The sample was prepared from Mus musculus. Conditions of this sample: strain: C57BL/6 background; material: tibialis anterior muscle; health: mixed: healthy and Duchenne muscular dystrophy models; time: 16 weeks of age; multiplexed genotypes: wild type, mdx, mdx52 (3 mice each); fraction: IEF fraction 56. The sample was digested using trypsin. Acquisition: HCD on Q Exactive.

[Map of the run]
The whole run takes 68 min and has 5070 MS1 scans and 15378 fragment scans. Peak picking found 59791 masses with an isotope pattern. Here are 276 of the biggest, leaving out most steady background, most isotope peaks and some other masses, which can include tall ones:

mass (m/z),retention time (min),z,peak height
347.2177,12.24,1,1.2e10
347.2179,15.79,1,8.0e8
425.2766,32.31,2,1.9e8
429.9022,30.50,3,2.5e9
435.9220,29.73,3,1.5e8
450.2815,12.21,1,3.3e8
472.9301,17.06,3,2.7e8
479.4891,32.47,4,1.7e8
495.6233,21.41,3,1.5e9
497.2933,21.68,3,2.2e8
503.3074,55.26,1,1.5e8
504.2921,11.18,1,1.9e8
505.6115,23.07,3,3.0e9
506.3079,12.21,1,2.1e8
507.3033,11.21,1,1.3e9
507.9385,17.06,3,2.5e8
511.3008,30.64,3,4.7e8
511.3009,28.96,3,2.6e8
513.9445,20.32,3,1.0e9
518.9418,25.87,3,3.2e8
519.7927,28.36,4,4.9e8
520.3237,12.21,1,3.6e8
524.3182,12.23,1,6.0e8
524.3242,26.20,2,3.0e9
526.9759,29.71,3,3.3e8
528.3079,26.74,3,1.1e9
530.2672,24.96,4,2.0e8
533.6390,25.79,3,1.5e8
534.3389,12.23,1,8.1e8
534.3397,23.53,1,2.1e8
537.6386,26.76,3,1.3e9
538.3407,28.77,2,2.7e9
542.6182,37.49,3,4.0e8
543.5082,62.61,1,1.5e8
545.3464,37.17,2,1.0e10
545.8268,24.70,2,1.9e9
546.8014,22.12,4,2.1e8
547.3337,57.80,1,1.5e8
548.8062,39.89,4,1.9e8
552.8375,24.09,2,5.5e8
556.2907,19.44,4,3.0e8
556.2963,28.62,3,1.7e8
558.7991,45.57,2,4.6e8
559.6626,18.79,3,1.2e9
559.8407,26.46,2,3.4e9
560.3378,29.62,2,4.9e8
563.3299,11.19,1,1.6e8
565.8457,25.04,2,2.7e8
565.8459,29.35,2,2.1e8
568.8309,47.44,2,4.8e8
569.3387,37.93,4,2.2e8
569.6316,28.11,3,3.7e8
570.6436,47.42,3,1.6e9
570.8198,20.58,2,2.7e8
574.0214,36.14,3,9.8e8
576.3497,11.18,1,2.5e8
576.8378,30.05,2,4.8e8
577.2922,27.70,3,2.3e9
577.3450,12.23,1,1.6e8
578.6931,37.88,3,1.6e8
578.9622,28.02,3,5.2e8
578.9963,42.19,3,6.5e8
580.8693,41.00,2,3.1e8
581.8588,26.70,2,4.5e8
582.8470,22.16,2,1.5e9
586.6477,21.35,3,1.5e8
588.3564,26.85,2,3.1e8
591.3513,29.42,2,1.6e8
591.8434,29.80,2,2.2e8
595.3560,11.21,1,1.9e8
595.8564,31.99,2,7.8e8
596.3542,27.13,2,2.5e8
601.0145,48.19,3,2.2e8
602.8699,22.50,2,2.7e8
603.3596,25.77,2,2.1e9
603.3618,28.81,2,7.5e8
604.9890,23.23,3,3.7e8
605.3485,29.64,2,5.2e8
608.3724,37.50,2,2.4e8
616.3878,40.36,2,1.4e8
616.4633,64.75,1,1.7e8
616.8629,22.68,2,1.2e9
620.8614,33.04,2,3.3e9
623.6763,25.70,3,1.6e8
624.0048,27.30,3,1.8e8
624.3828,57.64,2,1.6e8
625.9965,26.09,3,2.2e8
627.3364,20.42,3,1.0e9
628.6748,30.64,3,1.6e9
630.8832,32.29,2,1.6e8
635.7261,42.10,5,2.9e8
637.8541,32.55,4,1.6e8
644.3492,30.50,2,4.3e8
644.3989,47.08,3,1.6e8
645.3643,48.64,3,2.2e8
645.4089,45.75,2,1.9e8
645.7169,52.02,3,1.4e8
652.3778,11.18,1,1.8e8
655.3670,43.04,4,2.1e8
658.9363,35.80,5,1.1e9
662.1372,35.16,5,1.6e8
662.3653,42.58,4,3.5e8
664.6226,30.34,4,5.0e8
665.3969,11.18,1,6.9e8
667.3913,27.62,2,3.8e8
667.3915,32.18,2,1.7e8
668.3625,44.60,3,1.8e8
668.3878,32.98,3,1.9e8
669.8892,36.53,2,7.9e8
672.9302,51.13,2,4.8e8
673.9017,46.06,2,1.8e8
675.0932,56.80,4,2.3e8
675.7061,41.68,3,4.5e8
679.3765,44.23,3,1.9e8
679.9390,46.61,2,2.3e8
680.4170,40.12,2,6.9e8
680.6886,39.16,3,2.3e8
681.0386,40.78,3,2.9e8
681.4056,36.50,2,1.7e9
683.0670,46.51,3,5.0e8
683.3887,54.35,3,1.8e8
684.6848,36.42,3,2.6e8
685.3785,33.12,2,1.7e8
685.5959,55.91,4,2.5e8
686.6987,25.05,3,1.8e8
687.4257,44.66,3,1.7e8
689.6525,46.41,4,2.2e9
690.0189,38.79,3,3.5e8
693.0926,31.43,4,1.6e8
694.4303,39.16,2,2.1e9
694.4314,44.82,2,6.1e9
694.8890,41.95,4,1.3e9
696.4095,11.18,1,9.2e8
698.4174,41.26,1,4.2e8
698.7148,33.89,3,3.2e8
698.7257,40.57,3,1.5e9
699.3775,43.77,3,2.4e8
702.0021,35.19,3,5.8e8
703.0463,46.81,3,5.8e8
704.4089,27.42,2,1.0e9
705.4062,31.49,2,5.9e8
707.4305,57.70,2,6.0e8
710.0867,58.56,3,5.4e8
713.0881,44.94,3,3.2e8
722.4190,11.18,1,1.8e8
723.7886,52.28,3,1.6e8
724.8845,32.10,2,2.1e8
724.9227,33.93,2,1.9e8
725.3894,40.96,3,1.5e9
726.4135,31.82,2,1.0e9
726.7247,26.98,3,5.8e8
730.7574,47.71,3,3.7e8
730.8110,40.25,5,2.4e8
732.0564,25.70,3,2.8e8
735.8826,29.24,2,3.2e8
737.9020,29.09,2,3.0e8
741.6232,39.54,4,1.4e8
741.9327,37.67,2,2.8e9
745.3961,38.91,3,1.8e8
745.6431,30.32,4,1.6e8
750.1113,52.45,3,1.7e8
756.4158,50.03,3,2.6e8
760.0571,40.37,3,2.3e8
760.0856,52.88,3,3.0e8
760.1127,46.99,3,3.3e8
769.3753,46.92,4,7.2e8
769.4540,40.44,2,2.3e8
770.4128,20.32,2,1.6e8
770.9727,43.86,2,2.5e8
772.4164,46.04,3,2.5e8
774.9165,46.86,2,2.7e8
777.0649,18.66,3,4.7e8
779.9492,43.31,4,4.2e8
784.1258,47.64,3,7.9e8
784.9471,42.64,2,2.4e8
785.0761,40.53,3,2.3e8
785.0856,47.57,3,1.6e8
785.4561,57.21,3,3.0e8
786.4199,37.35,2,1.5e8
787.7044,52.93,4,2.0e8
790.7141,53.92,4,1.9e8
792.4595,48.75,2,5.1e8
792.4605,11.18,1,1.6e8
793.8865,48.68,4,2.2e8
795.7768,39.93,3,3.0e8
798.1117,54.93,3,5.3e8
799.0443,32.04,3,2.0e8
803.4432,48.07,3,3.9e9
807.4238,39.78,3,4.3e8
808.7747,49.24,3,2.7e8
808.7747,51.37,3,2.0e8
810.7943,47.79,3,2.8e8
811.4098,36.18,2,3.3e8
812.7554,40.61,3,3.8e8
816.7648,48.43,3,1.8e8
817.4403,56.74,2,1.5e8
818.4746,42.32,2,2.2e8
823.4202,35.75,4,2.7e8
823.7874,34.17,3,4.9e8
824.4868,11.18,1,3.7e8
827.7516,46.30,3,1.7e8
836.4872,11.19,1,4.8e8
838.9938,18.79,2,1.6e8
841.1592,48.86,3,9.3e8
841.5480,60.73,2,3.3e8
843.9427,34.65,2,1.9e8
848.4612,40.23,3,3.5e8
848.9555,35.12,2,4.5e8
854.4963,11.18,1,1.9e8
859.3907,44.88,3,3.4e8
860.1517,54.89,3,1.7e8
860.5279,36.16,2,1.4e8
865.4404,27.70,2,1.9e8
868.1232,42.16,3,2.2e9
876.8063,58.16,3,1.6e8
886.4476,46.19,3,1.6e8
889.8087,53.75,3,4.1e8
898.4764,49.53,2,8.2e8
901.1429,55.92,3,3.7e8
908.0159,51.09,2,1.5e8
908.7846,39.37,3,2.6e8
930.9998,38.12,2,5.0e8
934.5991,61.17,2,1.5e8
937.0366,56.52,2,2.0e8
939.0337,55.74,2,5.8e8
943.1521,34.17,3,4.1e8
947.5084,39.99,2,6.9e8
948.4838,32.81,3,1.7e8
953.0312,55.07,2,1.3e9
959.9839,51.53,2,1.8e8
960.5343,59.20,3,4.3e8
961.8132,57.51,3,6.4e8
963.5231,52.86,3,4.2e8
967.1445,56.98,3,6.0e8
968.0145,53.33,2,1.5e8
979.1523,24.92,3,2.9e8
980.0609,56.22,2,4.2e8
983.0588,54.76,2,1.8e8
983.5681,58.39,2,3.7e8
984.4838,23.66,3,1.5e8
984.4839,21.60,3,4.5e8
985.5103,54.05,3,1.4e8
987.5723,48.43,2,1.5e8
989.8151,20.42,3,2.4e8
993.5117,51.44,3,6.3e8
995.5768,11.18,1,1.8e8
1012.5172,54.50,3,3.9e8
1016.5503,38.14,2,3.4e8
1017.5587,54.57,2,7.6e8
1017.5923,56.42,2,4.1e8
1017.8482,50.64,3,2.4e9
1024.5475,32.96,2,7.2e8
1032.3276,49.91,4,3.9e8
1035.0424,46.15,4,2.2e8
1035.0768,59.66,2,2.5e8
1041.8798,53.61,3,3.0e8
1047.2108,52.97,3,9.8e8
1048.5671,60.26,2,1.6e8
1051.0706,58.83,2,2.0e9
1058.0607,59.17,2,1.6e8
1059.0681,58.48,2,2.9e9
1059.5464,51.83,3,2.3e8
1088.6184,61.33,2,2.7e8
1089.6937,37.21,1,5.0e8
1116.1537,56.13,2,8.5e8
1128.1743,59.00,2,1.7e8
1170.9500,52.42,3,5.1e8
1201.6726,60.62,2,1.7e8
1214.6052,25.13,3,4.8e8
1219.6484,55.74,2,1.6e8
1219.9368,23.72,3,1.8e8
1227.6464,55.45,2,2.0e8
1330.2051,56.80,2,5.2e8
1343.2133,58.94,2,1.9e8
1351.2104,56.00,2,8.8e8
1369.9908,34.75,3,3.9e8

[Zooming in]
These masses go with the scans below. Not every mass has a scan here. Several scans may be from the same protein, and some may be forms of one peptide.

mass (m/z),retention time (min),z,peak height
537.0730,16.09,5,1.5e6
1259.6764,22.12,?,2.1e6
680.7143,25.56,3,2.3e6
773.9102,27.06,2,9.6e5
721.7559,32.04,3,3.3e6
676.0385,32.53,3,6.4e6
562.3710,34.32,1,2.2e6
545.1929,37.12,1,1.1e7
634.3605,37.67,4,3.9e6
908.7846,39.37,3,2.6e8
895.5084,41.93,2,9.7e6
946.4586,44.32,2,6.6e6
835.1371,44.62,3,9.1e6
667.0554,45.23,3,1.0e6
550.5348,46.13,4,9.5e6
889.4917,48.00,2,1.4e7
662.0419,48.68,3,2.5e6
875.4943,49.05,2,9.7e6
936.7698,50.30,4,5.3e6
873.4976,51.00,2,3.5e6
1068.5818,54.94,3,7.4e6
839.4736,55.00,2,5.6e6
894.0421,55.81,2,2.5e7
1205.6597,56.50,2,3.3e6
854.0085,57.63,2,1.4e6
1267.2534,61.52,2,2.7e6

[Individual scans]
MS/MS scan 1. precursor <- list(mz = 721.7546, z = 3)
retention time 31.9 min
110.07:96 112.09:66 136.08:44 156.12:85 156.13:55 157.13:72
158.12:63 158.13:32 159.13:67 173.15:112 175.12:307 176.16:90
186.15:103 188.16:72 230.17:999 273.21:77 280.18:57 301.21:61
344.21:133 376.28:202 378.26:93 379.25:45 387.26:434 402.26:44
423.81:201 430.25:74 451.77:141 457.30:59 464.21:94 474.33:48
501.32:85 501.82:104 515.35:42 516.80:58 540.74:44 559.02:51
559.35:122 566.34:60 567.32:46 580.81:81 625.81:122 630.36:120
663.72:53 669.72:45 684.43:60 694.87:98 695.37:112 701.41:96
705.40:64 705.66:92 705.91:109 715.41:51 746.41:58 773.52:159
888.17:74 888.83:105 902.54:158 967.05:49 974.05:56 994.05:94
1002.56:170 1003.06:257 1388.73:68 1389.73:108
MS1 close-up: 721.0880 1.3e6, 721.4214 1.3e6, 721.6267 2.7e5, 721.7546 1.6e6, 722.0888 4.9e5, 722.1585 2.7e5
Fragment annotation: -
Proposed sequence: unassigned

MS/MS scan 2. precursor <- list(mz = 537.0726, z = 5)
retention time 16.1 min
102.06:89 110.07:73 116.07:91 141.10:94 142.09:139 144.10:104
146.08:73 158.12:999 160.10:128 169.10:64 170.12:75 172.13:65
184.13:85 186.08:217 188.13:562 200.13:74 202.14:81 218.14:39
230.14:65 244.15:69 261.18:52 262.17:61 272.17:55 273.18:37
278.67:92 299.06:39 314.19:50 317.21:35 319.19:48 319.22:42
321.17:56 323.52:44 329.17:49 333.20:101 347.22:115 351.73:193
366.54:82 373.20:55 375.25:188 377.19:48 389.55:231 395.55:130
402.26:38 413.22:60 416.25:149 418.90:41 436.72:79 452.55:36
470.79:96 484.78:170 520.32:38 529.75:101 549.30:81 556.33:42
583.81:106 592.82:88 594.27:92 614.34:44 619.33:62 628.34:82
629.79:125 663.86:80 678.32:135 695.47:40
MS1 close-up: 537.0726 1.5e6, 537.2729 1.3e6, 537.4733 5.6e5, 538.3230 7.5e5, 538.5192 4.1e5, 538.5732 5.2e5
Fragment annotation:
y2: 272.17
y4: 556.33
y4²⁺: 278.67
y8²⁺: 436.72
y10²⁺: 529.75
y11²⁺: 594.27
y12²⁺: 629.79
y13²⁺: 678.32
y13³⁺: 452.55
b2²⁺: 351.73
b3²⁺: 416.25
b4²⁺: 484.78
b4³⁺: 323.52
b5²⁺: 549.30
b5³⁺: 366.54
b6²⁺: 592.82
b6³⁺: 395.55
b7²⁺: 628.34
b8²⁺: 663.86
b6-H2O²⁺: 583.81
b7-H2O²⁺: 619.33
imm(E): 102.06
imm(H): 110.07
Proposed sequence: (tmt)-K(tmt)DEHESAAPAEGEGGSDRQPR
Conf.: near certain

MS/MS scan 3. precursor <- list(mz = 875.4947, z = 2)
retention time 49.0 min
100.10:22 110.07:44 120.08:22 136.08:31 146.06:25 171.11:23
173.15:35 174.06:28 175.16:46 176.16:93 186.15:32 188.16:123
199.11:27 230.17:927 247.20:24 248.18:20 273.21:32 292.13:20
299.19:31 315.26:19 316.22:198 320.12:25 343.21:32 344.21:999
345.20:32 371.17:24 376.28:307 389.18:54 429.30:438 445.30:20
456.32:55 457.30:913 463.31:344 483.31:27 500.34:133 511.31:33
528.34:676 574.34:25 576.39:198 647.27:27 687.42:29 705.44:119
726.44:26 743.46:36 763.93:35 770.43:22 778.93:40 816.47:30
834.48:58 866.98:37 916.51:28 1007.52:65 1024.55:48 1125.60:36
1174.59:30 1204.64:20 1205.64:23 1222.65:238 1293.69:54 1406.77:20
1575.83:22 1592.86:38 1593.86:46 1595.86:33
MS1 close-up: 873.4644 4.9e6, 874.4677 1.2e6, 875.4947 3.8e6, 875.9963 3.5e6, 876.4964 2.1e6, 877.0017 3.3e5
Fragment annotation:
y1: 376.28
y2: 463.31
y3: 576.39
y4: 705.44
y5: 834.48
y6: 1024.55
y7: 1125.60
y8: 1222.65
y9: 1293.69
y10: 1406.77
b1: 344.21
b2: 457.30
b3: 528.34
b5: 726.44
b6: 916.51
b8: 1174.59
y2-H2O: 445.30
y4-H2O: 687.42
y5-H2O: 816.47
y6-NH3: 1007.52
y8-H2O: 1204.64
b3-NH3: 511.31
a1: 316.22
a2: 429.30
a3: 500.34
precursor-NH3²⁺: 866.98
internal-PT-CO: 171.11
internal-PT: 199.11
internal-TW(kyn): 292.13
internal-W(kyn)E: 320.12
internal-PTW(kyn)-H2O: 371.17
internal-PTW(kyn): 389.18
internal-PTW(kyn)EE: 647.27
whole tag: 230.17
y8-H2O isotope: 1205.64
Proposed sequence: (tmt)-NLAPTW(kyn)EELSK(tmt)
Conf.: very likely

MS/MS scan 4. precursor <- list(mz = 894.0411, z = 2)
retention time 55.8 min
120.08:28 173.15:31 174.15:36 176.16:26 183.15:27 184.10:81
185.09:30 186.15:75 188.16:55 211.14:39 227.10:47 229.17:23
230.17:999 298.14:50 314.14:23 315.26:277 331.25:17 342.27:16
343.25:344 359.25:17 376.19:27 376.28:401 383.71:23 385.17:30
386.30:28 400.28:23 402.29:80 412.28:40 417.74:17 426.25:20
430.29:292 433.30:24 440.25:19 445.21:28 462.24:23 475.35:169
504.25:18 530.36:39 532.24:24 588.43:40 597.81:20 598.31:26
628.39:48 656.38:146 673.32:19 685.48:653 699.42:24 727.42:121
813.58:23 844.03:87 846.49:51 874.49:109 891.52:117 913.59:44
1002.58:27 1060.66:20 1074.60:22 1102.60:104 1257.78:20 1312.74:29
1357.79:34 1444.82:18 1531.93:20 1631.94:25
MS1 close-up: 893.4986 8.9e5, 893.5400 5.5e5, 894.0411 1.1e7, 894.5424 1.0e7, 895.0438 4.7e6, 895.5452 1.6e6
Fragment annotation:
y1: 376.28
y2: 475.35
y3: 588.43
y4: 685.48
y5: 913.59
y6: 1060.66
y9: 1357.79
y10: 1444.82
b1: 343.25
b2: 430.29
b4: 656.38
b5: 727.42
b6: 874.49
b7: 1102.60
b9: 1312.74
y1-NH3: 359.25
b2-H2O: 412.28
a1: 315.26
a2: 402.29
a4: 628.39
a5: 699.42
a6: 846.49
a7: 1074.60
internal-PL-CO: 183.15
internal-SP: 185.09
internal-PL: 211.14
internal-PE: 227.10
internal-PEA: 298.14
internal-SPE: 314.14
internal-FK(succ): 376.19
internal-SPEA: 385.17
internal-PEAF: 445.21
internal-PEAFK(succ): 673.32
imm(F): 120.08
whole tag: 230.17
Proposed sequence: (tmt)-ISPEAFK(succ)PLVK(tmt)
Conf.: very likely

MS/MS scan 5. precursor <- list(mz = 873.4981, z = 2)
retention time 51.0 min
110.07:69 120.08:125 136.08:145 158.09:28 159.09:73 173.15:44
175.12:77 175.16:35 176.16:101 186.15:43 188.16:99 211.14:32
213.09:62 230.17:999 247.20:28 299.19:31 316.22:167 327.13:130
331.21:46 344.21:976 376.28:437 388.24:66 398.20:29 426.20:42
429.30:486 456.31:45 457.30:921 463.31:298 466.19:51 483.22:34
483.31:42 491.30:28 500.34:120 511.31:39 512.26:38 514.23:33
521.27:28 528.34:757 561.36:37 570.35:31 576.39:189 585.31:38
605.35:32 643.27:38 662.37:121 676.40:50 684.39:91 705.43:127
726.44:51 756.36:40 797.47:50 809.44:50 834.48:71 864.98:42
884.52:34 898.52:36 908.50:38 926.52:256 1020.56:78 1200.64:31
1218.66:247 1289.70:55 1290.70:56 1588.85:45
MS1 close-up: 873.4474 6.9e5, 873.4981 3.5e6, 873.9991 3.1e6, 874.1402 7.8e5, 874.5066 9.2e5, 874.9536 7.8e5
Relative to scan 3, the neutral mass is about 3.99 Da lighter. The peaks in common include that scan's b2, b3, b5, y1, y2, y3, y4 and y5. Shifted by that mass: that scan's y6 to 1020.56, y8 to 1218.66, y9 to 1289.70.
Fragment annotation:
y1: 376.28
y2: 463.31
y3: 576.39
y4: 705.43
y5: 834.48
y6: 1020.56
y8: 1218.66
y9: 1289.70
b1: 344.21
b2: 457.30
b3: 528.34
b5: 726.44
y8-H2O: 1200.64
b3-NH3: 511.31
a1: 316.22
a2: 429.30
a3: 500.34
precursor-NH3²⁺: 864.98
internal-PTWE: 514.23
internal-PTWEE: 643.27
internal-PTWEEL: 756.36
imm(W): 159.09
whole tag: 230.17
y9 isotope: 1290.70
Proposed sequence: (tmt)-NLAPTWEELSK(tmt)
Conf.: near certain

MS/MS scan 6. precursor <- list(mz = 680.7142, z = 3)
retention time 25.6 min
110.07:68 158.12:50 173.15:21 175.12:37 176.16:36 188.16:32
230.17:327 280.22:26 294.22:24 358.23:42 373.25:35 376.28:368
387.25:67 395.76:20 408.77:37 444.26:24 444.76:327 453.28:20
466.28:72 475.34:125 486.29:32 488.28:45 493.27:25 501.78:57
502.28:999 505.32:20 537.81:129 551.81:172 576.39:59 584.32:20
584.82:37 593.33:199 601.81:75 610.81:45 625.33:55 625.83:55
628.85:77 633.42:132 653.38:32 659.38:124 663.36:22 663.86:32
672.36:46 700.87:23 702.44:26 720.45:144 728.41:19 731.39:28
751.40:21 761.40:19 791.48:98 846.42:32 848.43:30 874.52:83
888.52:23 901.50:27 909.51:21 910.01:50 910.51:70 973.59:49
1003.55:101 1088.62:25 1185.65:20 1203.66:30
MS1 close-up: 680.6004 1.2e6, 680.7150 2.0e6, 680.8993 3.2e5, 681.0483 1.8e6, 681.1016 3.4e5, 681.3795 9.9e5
Fragment annotation:
y1: 376.28
y2: 475.34
y3: 576.39
y4: 633.42
y5: 720.45
y6: 791.48
b1²⁺: 294.22
b3²⁺: 387.25
b4: 888.52
b4²⁺: 444.76
b5: 1003.55
b5²⁺: 502.28
b6²⁺: 551.81
b7²⁺: 625.33
y5-H2O: 702.44
y7-CH4SO: 874.52
y8-CH4SO: 973.59
y9-CH4SO: 1088.62
b5-H2O²⁺: 493.27
b7-CH4SO: 1185.65
precursor-CH4SO³⁺: 659.38
whole tag: 230.17
b7²⁺ isotope: 625.83
Proposed sequence: (tmt)-K(tmt)GEDDVM(ox)ASGTVK(tmt)
Conf.: near certain

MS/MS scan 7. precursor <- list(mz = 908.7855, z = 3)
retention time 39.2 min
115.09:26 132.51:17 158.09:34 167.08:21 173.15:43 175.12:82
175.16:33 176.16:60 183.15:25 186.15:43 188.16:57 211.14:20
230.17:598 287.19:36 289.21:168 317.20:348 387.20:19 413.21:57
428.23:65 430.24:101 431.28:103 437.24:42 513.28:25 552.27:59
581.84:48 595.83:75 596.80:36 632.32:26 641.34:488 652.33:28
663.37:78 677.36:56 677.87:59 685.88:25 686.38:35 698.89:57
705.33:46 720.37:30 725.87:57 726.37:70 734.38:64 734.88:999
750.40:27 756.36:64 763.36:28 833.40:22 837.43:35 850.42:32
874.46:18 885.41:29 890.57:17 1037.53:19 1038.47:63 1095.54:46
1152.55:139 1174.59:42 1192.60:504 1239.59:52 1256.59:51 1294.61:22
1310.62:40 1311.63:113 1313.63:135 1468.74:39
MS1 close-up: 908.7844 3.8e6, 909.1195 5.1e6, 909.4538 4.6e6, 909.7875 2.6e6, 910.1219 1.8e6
Fragment annotation:
y1: 175.12
y4: 430.24
y7: 705.33
y12: 1256.59
b1: 317.20
b3: 632.32
b5: 833.40
b6²⁺: 595.83
b7²⁺: 677.36
b8: 1468.74
b8²⁺: 734.88
y1-NH3: 158.09
y4-NH3: 413.21
y5-CH4SO: 513.28
y7-CH4SO: 641.34
y8-CH4SO: 756.36
y9-CH4SO: 885.41
y11-CH4SO: 1095.54
y12-CH4SO: 1192.60
b8-H2O²⁺: 725.87
b8-NH3²⁺: 726.37
a1: 289.21
internal-PPLE: 437.24
internal-PPLED: 552.27
internal-NK(tmt)YD: 750.40
internal-PW(diox)SNK(tmt): 874.46
internal-PW(diox)SNK(tmt)Y: 1037.53
whole tag: 230.17
b7²⁺ isotope: 677.87
Proposed sequence: (tmt)-SPW(diox)SNK(tmt)YDPPLEDGAM(ox)PSAR
Conf.: toss-up

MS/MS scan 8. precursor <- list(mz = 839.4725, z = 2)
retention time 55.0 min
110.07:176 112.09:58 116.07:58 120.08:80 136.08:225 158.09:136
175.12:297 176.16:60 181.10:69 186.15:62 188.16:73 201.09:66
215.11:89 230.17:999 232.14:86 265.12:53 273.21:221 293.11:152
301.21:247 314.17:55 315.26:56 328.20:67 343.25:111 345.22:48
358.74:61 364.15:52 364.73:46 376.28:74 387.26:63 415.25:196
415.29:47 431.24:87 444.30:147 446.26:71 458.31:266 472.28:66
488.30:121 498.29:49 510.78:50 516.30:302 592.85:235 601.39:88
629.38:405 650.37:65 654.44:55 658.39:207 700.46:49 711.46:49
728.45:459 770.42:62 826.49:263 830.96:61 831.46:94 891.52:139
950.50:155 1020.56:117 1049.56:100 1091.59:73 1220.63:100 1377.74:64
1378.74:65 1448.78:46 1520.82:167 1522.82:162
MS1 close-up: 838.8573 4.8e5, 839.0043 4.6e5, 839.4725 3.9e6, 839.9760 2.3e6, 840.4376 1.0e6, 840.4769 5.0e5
Fragment annotation:
y1: 175.12
y2: 232.14
y3: 345.22
y4: 458.31
y6: 658.39
y8: 950.50
y9: 1049.56
y12: 1377.74
b1: 301.21
b2: 415.25
b3: 516.30
b4: 629.38
b5: 728.45
b6: 891.52
b7: 1020.56
b8: 1091.59
b9: 1220.63
y1-NH3: 158.09
y2-NH3: 215.11
y3-NH3: 328.20
b3-H2O: 498.29
a1: 273.21
a2: 387.26
a3: 488.30
a4: 601.39
a5: 700.46
precursor-NH3²⁺: 830.96
internal-EA: 201.09
internal-YE-CO: 265.12
internal-YE: 293.11
internal-AEL: 314.17
internal-YEA: 364.15
imm(R-NH3): 112.09
imm(Y): 136.08
whole tag: 230.17
precursor-NH3²⁺ isotope: 831.46
y12 isotope: 1378.74
Proposed sequence: (tmt)-ANTLVYEAELLGR
Conf.: near certain

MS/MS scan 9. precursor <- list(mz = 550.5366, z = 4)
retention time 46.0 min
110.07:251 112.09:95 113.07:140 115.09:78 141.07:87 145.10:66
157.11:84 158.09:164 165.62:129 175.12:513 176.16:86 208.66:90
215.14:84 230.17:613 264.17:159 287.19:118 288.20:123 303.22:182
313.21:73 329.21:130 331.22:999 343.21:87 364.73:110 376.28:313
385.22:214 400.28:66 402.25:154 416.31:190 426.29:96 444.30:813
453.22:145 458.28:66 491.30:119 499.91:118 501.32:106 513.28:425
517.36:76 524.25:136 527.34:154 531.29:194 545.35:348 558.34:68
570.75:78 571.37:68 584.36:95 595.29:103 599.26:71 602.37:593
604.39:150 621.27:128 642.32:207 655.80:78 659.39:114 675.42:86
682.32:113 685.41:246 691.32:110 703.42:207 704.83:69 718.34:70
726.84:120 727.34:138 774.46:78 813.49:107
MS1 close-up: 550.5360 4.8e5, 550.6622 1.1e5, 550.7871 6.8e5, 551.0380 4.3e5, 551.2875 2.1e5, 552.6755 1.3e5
Fragment annotation:
y1: 175.12
y2: 288.20
y3: 402.25
y4: 531.29
y9²⁺: 570.75
b1: 331.22
b2: 444.30
b3: 545.35
b4: 602.37
b5: 703.42
b6: 774.46
y1-H2O: 157.11
y1-NH3: 158.09
y3-NH3: 385.22
y4-H2O: 513.28
y12-NH3²⁺: 704.83
b2-H2O: 426.29
b3-H2O: 527.34
b4-H2O: 584.36
b5-H2O: 685.41
a1: 303.22
a2: 416.31
a3: 517.36
a5: 675.42
internal-LT: 215.14
imm(R-NH3): 112.09
whole tag: 230.17
Proposed sequence: (tmt)-TLTGTAALTVQSQEENLR + a potassium ion in place of a proton (+37.956 Da) (site open)
Conf.: very likely

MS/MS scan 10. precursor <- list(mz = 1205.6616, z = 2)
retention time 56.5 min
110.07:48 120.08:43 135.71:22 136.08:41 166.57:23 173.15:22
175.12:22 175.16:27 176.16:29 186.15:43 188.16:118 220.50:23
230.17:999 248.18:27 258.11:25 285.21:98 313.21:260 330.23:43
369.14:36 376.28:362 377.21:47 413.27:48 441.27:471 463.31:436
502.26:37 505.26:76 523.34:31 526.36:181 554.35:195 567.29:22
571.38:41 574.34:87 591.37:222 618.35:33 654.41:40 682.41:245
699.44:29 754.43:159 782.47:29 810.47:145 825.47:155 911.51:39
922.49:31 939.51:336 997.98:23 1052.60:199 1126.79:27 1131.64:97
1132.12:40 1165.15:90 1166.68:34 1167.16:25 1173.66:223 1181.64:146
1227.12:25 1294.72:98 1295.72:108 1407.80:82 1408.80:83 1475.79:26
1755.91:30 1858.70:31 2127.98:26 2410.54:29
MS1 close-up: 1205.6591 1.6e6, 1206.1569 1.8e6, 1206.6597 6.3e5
Fragment annotation:
y1: 376.28
y2: 463.31
y3: 591.37
y4: 754.43
y5: 825.47
y6: 939.51
y7: 1052.60
y9: 1294.72
y10: 1407.80
b1: 377.21
b2: 505.26
b3: 618.35
y3-NH3: 574.34
y6-NH3: 922.49
b2-CH4SO: 441.27
b3-CH4SO: 554.35
b4-CH4SO: 682.41
b5-CH4SO: 810.47
b8-CH4SO: 1181.64
precursor-CH4SO²⁺: 1173.66
imm(Y): 136.08
whole tag: 230.17
y9 isotope: 1295.72
y10 isotope: 1408.80
Proposed sequence: (tmt)-M(ox)QLQQELELLNAYQSK(tmt)
Conf.: near certain

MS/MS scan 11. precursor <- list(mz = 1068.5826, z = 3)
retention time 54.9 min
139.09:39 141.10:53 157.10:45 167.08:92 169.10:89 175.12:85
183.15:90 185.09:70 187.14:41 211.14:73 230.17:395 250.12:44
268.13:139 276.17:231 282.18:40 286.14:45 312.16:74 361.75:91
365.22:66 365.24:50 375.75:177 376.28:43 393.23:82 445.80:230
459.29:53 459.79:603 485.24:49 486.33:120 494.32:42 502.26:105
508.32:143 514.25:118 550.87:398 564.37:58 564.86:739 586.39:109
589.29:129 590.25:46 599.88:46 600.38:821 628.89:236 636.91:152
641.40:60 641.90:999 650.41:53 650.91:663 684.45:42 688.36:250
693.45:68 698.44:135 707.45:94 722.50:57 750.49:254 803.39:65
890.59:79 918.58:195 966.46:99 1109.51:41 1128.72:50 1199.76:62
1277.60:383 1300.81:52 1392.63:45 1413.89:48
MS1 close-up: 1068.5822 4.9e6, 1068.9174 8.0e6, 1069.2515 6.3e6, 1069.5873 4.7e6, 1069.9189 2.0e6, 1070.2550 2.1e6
Fragment annotation:
y1: 175.12
y2: 276.17
y4: 502.26
y5: 589.29
y6: 688.36
y7: 803.39
y8: 966.46
y9: 1109.51
y11: 1277.60
y12: 1392.63
b1: 393.23
b2: 750.49
b2²⁺: 375.75
b4: 918.58
b4²⁺: 459.79
b5²⁺: 508.32
b6: 1128.72
b6²⁺: 564.86
b7: 1199.76
b7²⁺: 600.38
b8: 1300.81
b8²⁺: 650.91
b9: 1413.89
b9²⁺: 707.45
y4-NH3: 485.24
b8-H2O²⁺: 641.90
b9-H2O²⁺: 698.44
a1: 365.24
a2: 722.50
a4: 890.59
internal-PA-CO: 141.10
internal-PS-CO: 157.10
internal-PS-H2O: 167.08
internal-PA: 169.10
internal-PL-CO: 183.15
internal-PS: 185.09
internal-PL: 211.14
internal-PST-H2O: 268.13
internal-APL: 282.18
internal-PST: 286.14
internal-PAE(me): 312.16
internal-PSTLD: 514.25
internal-PAE(me)YD: 590.25
whole tag: 230.17
Proposed sequence: (tmt)-YK(tmt)PAPLATLPSTLDPAE(me)YDVSPETR
Conf.: very likely

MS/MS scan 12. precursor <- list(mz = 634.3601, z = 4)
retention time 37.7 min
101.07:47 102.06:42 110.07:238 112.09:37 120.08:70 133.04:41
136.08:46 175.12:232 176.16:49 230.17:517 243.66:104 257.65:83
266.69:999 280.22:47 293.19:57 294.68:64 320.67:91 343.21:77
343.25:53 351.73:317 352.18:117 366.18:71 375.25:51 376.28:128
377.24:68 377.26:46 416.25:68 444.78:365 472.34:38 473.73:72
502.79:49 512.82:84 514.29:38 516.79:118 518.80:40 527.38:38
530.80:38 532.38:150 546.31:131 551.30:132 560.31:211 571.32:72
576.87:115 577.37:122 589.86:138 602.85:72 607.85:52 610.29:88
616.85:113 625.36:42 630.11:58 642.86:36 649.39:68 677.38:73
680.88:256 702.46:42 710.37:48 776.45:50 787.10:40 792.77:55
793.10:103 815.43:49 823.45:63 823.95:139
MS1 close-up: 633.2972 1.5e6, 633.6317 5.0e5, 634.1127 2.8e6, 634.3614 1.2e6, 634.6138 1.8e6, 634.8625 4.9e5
Fragment annotation:
y1: 175.12
y2: 532.38
y2²⁺: 266.69
y6²⁺: 444.78
y8²⁺: 530.80
b2: 702.46
b2²⁺: 351.73
b3²⁺: 416.25
b5²⁺: 516.79
b6²⁺: 560.31
b7²⁺: 616.85
b8²⁺: 680.88
b11²⁺: 823.45
y10-NH3²⁺: 642.86
b6-H2O²⁺: 551.30
b7-H2O²⁺: 607.85
imm(Q): 101.07
imm(E): 102.06
imm(R-NH3): 112.09
whole tag: 230.17
b11²⁺ isotope: 823.95
Proposed sequence: (tmt)-K(tmt)DESNSIQLGDLAGN(deam)K(tmt)R with an M+1 precursor
Conf.: very likely

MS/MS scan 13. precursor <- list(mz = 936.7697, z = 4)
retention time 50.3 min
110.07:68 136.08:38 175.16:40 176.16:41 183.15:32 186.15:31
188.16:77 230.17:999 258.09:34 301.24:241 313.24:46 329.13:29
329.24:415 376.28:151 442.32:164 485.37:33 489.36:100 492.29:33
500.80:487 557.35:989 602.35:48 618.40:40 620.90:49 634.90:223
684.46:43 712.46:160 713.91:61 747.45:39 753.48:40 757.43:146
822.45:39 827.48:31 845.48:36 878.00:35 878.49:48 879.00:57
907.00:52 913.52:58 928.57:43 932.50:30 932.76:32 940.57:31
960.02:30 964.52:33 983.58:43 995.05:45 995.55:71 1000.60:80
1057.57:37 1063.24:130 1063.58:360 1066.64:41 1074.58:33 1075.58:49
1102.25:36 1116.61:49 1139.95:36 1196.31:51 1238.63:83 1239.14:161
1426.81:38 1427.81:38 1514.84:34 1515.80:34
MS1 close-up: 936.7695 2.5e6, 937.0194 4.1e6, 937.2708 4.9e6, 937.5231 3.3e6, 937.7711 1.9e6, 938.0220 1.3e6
Fragment annotation:
y1: 376.28
y2: 489.36
y3: 618.40
y4: 747.45
y6: 1000.60
y6²⁺: 500.80
y10: 1426.81
y10²⁺: 713.91
y11²⁺: 757.43
y13²⁺: 878.49
y14²⁺: 960.02
y17²⁺: 1074.58
y20²⁺: 1238.63
y25³⁺: 1063.24
b1: 329.24
b2: 442.32
b3: 557.35
b5: 753.48
b8²⁺: 634.90
b12²⁺: 827.48
b13²⁺: 878.00
b14²⁺: 913.52
b15²⁺: 995.05
y6-NH3: 983.58
y6-NH3²⁺: 492.29
a1: 301.24
precursor-NH3⁴⁺: 932.50
internal-PC(cam): 258.09
internal-PC(cam)A: 329.13
internal-PVTGK(tmt): 712.46
imm(Y): 136.08
whole tag: 230.17
y13²⁺ isotope: 879.00
precursor-NH3⁴⁺ isotope: 932.76
b15²⁺ isotope: 995.55
y25³⁺ isotope: 1063.58
y20²⁺ isotope: 1239.14
y10 isotope: 1427.81
Proposed sequence: (tmt)-VIDPVTGK(tmt)PC(cam)AGTAYLESPLSEPREELK(tmt)
Conf.: near certain

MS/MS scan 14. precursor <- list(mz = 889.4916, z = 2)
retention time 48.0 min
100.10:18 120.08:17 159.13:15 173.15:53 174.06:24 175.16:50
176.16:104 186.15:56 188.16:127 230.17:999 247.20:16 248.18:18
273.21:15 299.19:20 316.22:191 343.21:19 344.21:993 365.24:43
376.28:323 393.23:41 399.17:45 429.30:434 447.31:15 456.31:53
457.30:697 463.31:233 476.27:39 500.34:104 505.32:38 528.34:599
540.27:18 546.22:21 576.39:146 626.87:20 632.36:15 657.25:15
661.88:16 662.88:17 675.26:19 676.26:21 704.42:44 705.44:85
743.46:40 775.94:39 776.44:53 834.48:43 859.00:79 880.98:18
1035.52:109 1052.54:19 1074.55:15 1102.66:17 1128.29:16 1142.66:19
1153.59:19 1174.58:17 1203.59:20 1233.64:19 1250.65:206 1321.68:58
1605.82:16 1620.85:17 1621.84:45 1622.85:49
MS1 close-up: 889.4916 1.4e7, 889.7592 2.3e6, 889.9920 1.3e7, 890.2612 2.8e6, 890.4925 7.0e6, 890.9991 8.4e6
Relative to scan 5, the neutral mass is about 31.99 Da heavier. Shared peaks include that scan's b1, b2, b3, y1, y2, y3, y4 and y5. Moved by the same mass: that scan's y6 to 1052.54, y8 to 1250.65, y9 to 1321.68.
Fragment annotation:
y1: 376.28
y2: 463.31
y3: 576.39
y4: 705.44
y5: 834.48
y6: 1052.54
y7: 1153.59
y8: 1250.65
y9: 1321.68
b1: 344.21
b2: 457.30
b3: 528.34
y6-NH3: 1035.52
a1: 316.22
a2: 429.30
a3: 500.34
precursor-NH3²⁺: 880.98
internal-PTW(diox)E: 546.22
internal-PTW(diox)EE: 675.26
whole tag: 230.17
Proposed sequence: (tmt)-NLAPTW(diox)EELSK(tmt)
Conf.: very likely

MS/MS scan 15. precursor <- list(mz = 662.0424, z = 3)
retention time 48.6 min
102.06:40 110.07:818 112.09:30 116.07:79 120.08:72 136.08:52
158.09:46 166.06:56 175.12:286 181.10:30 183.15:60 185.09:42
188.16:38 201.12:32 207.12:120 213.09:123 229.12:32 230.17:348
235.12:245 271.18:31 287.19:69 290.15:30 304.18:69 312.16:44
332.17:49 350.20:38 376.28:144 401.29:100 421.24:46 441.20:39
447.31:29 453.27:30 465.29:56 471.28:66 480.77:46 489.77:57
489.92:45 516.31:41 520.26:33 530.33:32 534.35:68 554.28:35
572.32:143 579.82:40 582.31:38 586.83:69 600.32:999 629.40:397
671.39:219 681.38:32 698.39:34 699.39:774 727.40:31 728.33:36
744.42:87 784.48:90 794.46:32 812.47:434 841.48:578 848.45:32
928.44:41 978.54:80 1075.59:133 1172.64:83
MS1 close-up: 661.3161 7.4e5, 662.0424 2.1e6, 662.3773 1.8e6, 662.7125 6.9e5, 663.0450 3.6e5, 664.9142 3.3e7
Fragment annotation:
y1: 175.12
y3: 401.29
y4: 530.33
y5: 629.40
y6: 744.42
y7: 841.48
y7²⁺: 421.24
y8: 978.54
y8²⁺: 489.77
y9: 1075.59
y10: 1172.64
y10²⁺: 586.83
b1: 287.19
b3: 471.28
b4: 600.32
b5: 699.39
b6: 812.47
b9²⁺: 572.32
y1-NH3: 158.09
y2-NH3: 271.18
y6-NH3: 727.40
y8-H2O²⁺: 480.77
b3-H2O: 453.27
b4-H2O: 582.31
b5-H2O: 681.38
b6-H2O: 794.46
a5: 671.39
a6: 784.48
internal-PS: 185.09
internal-EV-CO: 201.12
internal-PH-CO: 207.12
internal-PD: 213.09
internal-EV: 229.12
internal-PH: 235.12
internal-PDV: 312.16
internal-PPH: 332.17
internal-PDVE: 441.20
internal-PDVEL: 554.28
imm(E): 102.06
imm(H): 110.07
imm(R-NH3): 112.09
whole tag: 230.17
Proposed sequence: (tmt)-GPSEVLPPHPDVELLR
Conf.: near certain

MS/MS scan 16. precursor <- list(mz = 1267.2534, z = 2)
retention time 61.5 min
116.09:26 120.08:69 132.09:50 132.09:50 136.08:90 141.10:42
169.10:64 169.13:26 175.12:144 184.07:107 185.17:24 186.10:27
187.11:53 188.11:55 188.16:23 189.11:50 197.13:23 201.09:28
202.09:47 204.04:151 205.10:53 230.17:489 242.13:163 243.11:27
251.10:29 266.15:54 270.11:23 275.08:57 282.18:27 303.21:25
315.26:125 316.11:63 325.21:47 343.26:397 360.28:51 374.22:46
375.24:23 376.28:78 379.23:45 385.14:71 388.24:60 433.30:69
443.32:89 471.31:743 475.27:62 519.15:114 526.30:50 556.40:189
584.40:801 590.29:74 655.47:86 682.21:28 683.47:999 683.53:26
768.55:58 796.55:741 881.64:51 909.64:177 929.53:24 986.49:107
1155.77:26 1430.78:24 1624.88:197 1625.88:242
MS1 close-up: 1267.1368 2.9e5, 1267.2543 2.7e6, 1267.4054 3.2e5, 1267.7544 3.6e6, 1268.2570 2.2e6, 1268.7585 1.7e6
Fragment annotation:
y1: 175.12
y3: 374.22
y5: 590.29
y9: 986.49
y15: 1624.88
b1: 343.26
b2: 471.31
b3: 584.40
b4: 683.47
b5: 796.55
b6: 909.64
a1: 315.26
a2: 443.32
a3: 556.40
a4: 655.47
a5: 768.55
a6: 881.64
internal-PA-CO: 141.10
internal-PA: 169.10
internal-EA: 201.09
internal-PPA: 266.15
internal-PAL: 282.18
internal-LPPA: 379.23
internal-PPALF: 526.30
imm(F): 120.08
whole tag: 230.17
y15 isotope: 1625.88
Proposed sequence: (tmt)-LQLVLLPPALFIPAVESEAQR
Conf.: near certain

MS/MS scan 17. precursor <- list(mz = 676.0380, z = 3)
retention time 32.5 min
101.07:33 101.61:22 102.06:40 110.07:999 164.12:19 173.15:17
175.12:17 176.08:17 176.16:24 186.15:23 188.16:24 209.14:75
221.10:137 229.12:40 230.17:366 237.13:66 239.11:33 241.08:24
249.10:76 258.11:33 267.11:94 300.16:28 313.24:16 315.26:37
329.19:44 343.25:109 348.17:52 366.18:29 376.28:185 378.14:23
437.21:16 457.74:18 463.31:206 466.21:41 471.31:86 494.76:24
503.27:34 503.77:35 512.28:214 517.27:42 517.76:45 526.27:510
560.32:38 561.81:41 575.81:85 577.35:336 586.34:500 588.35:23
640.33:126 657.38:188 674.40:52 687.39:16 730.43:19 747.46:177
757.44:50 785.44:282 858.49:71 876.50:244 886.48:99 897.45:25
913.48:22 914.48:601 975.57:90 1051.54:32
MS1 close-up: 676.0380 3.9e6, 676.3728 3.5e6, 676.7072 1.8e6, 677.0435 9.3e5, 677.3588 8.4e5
Fragment annotation:
y1: 376.28
b3: 586.34
b4: 657.38
b5: 785.44
b7²⁺: 575.81
b8²⁺: 640.33
a5: 757.44
internal-HK(succ): 366.18
internal-EAQH: 466.21
imm(Q): 101.07
imm(E): 102.06
imm(H): 110.07
whole tag: 230.17
Proposed sequence: (tmt)-NLEAQHK(succ)ELEEK(tmt)
Conf.: very likely

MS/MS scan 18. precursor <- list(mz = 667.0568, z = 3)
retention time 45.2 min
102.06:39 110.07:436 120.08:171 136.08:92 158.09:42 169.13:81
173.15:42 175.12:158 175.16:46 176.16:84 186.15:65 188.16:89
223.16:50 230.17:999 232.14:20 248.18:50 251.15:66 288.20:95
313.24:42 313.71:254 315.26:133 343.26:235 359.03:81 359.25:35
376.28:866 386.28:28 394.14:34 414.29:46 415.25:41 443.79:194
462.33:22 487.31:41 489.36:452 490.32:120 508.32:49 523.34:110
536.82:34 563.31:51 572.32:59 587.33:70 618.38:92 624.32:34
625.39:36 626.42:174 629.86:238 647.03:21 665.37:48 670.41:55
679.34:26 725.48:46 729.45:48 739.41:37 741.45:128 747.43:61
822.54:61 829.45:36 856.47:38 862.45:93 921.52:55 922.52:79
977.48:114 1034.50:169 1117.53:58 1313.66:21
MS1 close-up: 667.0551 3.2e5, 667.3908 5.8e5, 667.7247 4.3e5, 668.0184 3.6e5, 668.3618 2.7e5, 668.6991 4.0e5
Fragment annotation:
y1: 376.28
y2: 523.34
y3: 670.41
y4: 741.45
y5: 856.47
b1: 343.26
b2: 414.29
b3²⁺: 386.28
b4²⁺: 443.79
b5²⁺: 508.32
b6²⁺: 536.82
b8²⁺: 629.86
b9²⁺: 665.37
y1-NH3: 359.25
a1: 315.26
imm(E): 102.06
imm(F): 120.08
whole tag: 230.17
Proposed sequence: (tmt)-IAK(tmt)DEGAN(deam)AFFK(tmt)
Conf.: near certain

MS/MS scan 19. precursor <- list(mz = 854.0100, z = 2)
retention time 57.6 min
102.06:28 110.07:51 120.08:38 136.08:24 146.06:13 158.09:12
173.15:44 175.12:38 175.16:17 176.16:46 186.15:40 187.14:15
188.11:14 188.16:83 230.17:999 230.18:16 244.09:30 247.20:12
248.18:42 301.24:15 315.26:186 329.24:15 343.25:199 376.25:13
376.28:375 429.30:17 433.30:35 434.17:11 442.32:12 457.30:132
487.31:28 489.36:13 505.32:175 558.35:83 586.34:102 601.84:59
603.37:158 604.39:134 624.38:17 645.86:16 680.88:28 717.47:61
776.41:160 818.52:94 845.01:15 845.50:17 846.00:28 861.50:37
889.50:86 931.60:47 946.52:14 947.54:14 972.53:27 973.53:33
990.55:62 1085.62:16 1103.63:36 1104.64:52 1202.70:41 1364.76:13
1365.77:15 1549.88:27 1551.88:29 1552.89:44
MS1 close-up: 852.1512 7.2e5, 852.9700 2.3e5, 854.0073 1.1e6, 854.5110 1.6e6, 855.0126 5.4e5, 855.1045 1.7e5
Fragment annotation:
y1: 376.28
y2: 505.32
y3: 604.39
y4: 717.47
y5: 818.52
y6: 931.60
y9: 1364.76
b1: 343.25
b2: 457.30
b3: 586.34
b4: 776.41
b5: 889.50
b6: 990.55
b7: 1103.63
b8: 1202.70
y2-H2O: 487.31
y7-NH3: 1104.64
b6-H2O: 972.53
b7-H2O: 1085.62
a1: 315.26
a2: 429.30
a3: 558.35
a5: 861.50
precursor-H2O²⁺: 845.01
precursor-NH3²⁺: 845.50
internal-NE: 244.09
internal-NEW(kyn): 434.17
imm(E): 102.06
whole tag: 230.17
precursor-NH3²⁺ isotope: 846.00
b6-H2O isotope: 973.53
y9 isotope: 1365.77
Proposed sequence: (tmt)-INEW(kyn)LTLVEK(tmt)
Conf.: very likely

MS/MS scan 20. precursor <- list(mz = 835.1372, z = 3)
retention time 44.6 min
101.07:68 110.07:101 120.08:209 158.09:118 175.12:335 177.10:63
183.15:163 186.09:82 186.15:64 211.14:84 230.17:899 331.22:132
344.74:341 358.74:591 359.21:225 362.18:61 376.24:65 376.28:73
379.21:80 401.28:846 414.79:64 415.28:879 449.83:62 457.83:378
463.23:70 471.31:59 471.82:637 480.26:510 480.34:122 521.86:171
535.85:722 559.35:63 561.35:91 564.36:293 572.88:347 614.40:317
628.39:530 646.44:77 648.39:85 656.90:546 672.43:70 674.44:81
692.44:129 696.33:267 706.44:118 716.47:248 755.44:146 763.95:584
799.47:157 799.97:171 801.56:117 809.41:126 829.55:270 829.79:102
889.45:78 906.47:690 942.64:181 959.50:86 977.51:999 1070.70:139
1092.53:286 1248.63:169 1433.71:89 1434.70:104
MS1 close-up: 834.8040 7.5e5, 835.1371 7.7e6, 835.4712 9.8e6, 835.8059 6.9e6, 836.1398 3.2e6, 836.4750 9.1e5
Fragment annotation:
y1: 175.12
y3: 379.21
y4: 480.26
y6: 696.33
y7: 809.41
y8: 906.47
y9: 977.51
y10: 1092.53
y12: 1248.63
y14: 1433.71
b1: 359.21
b2: 716.47
b2²⁺: 358.74
b3: 829.55
b3²⁺: 415.28
b4: 942.64
b4²⁺: 471.82
b5: 1070.70
b5²⁺: 535.85
b6²⁺: 564.36
b7²⁺: 628.39
b8²⁺: 656.90
b9²⁺: 706.44
b10²⁺: 763.95
b11²⁺: 799.47
y1-NH3: 158.09
y3-NH3: 362.18
y4-NH3: 463.23
y8-NH3: 889.45
y9-H2O: 959.50
b8-NH3²⁺: 648.39
b10-NH3²⁺: 755.44
a1: 331.22
a3: 801.56
internal-PL-CO: 183.15
internal-QG: 186.09
internal-PL: 211.14
imm(Q): 101.07
imm(F): 120.08
whole tag: 230.17
b11²⁺ isotope: 799.97
y14 isotope: 1434.70
Proposed sequence: (tmt)-EK(tmt)IIQGQGVDAPLSETGFR
Conf.: near certain

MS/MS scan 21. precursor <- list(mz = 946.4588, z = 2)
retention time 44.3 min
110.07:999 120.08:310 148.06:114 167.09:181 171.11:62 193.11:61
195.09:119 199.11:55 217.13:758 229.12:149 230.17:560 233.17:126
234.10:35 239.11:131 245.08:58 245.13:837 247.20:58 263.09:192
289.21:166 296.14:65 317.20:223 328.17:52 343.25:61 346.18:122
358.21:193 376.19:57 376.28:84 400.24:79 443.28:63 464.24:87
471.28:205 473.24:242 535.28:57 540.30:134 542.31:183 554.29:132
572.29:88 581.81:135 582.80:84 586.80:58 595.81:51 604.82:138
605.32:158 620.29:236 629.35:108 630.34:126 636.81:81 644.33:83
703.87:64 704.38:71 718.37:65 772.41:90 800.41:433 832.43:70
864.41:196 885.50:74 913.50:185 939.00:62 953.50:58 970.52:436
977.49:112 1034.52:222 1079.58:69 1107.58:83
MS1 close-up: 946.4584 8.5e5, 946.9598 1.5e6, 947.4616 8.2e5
Fragment annotation:
y1: 148.06
y2: 263.09
y5: 620.29
b1: 317.20
b2: 464.24
b3: 535.28
b7: 864.41
b8: 977.49
b9: 1034.52
b11²⁺: 636.81
y2-H2O: 245.08
b2-CH4SO: 400.24
b3-CH4SO: 471.28
b4-CH4SO: 542.31
b5-CH4SO: 629.35
b7-CH4SO: 800.41
b8-CH4SO: 913.50
b9-CH4SO: 970.52
b10-CH4SO: 1107.58
a1: 289.21
internal-GHT: 296.14
internal-TPF-H2O: 328.17
internal-TPF: 346.18
internal-PFL: 358.21
internal-FLD: 376.19
internal-PFLD: 473.24
imm(H): 110.07
imm(F): 120.08
whole tag: 230.17
Proposed sequence: (tmt)-SM(ox)AASGNLGHTPFLDE
Conf.: near certain

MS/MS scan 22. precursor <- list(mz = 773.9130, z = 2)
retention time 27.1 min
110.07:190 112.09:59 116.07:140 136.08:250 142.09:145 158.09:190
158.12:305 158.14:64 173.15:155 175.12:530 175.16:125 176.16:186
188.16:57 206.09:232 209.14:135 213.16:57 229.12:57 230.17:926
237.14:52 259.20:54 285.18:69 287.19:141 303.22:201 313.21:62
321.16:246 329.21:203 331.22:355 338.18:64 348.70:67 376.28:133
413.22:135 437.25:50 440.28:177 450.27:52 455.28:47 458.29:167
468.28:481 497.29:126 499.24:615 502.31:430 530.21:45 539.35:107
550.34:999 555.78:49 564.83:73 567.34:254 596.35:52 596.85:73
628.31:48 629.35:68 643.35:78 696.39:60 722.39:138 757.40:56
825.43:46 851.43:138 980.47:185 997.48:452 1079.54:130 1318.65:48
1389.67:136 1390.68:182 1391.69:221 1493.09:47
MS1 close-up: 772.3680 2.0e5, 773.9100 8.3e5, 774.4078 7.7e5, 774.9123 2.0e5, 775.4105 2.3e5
Fragment annotation:
y1: 175.12
y2: 338.18
y3: 437.25
y4: 550.34
y6: 722.39
y7: 851.43
y8: 980.47
y9: 1079.54
b1: 331.22
b2: 468.28
b3: 567.34
b4: 696.39
b5: 825.43
b5²⁺: 413.22
b7: 997.48
b7²⁺: 499.24
b8²⁺: 555.78
y1-NH3: 158.09
y2-NH3: 321.16
b2-H2O: 450.27
a1: 303.22
a2: 440.28
a3: 539.35
internal-HV-CO: 209.14
internal-IV: 213.16
internal-VE: 229.12
internal-HV: 237.14
imm(H): 110.07
imm(R-NH3): 112.09
imm(Y): 136.08
whole tag: 230.17
Proposed sequence: (tmt)-THVEEGDIVYR
Conf.: very likely

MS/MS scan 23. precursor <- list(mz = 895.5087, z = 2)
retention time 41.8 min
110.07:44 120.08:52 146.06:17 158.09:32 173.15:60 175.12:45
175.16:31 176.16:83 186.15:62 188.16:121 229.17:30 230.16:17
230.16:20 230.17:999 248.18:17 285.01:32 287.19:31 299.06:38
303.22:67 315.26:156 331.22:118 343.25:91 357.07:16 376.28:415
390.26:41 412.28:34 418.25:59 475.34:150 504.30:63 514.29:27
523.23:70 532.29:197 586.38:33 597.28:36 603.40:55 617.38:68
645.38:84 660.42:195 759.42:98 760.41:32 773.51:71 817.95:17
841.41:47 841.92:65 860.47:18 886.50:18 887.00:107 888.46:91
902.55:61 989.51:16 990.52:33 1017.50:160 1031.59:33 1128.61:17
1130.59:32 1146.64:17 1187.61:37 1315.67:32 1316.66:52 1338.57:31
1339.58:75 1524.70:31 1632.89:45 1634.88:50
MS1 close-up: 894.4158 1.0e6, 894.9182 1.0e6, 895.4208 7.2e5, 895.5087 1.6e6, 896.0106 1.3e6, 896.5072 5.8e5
Fragment annotation:
y1: 376.28
y2: 475.34
y3: 603.40
y4: 660.42
y5: 773.51
y6: 902.55
y7: 1031.59
b1: 331.22
b2: 418.25
b3: 532.29
b4: 645.38
b5: 759.42
b6: 888.46
b7: 1017.50
b8: 1130.59
b9: 1187.61
b10: 1315.67
y3-NH3: 586.38
y8-NH3: 1128.61
b3-H2O: 514.29
a1: 303.22
a2: 390.26
a3: 504.30
a4: 617.38
a6: 860.47
a7: 989.51
precursor-H2O²⁺: 886.50
precursor-NH3²⁺: 887.00
whole tag: 230.17
Proposed sequence: (tmt)-TSNLNEELGQVK(tmt)
Conf.: near certain

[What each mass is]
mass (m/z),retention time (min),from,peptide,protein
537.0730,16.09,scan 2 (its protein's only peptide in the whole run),(tmt)-K(tmt)DEHESAAPAEGEGGSDRQPR,Terf2 (rests on one peptide)
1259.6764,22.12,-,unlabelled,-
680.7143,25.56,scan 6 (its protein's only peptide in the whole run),(tmt)-K(tmt)GEDDVM(ox)ASGTVK(tmt),Filip1 (rests on one peptide)
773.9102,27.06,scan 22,(tmt)-THVEEGDIVYR,Lrrc8a
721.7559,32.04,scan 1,unlabelled,-
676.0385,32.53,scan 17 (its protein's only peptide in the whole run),(tmt)-NLEAQHK(succ)ELEEK(tmt),Septin7 (rests on one peptide)
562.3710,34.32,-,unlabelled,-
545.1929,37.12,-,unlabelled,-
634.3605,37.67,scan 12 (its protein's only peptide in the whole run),(tmt)-K(tmt)DESNSIQLGDLAGN(deam)K(tmt)R with an M+1 precursor,Map4 (rests on one peptide)
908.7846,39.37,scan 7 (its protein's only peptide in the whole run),(tmt)-SPW(diox)SNK(tmt)YDPPLEDGAM(ox)PSAR (only a guess),"Capzb, if the peptide is right (rests on one peptide)"
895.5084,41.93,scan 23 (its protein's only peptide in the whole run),(tmt)-TSNLNEELGQVK(tmt),Atp8a2 (or a close relative) (rests on one peptide)
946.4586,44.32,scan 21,(tmt)-SM(ox)AASGNLGHTPFLDE,Uqcrc2
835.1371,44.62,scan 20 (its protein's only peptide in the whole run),(tmt)-EK(tmt)IIQGQGVDAPLSETGFR,Tigar (rests on one peptide)
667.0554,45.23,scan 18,(tmt)-IAK(tmt)DEGAN(deam)AFFK(tmt),Slc25a4
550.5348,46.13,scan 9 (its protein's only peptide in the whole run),(tmt)-TLTGTAALTVQSQEENLR with a potassium ion in place of a proton (+37.956 Da); the site is not settled,Lta4h (rests on one peptide)
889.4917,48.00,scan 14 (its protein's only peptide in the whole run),(tmt)-NLAPTW(diox)EELSK(tmt),Txndc5 (rests on one peptide)
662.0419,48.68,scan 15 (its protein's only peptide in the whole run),(tmt)-GPSEVLPPHPDVELLR,Pcif1 (rests on one peptide)
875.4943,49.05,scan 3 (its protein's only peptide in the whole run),(tmt)-NLAPTW(kyn)EELSK(tmt),Txndc5 (rests on one peptide)
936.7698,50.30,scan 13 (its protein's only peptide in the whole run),(tmt)-VIDPVTGK(tmt)PC(cam)AGTAYLESPLSEPREELK(tmt),Mrps17 (rests on one peptide)
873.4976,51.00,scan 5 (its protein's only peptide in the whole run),(tmt)-NLAPTWEELSK(tmt),Txndc5 (rests on one peptide)
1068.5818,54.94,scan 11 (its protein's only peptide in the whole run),(tmt)-YK(tmt)PAPLATLPSTLDPAE(me)YDVSPETR,Ndufb4 (rests on one peptide)
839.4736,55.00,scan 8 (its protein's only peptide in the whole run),(tmt)-ANTLVYEAELLGR,Dennd4b (rests on one peptide)
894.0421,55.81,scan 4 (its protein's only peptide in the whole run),(tmt)-ISPEAFK(succ)PLVK(tmt),Dcn (rests on one peptide)
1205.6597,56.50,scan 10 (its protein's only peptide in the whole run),(tmt)-M(ox)QLQQELELLNAYQSK(tmt),Taok1 (rests on one peptide)
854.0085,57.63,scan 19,(tmt)-INEW(kyn)LTLVEK(tmt),Dync1h1
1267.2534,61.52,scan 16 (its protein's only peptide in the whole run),(tmt)-LQLVLLPPALFIPAVESEAQR,Dpp9 (rests on one peptide)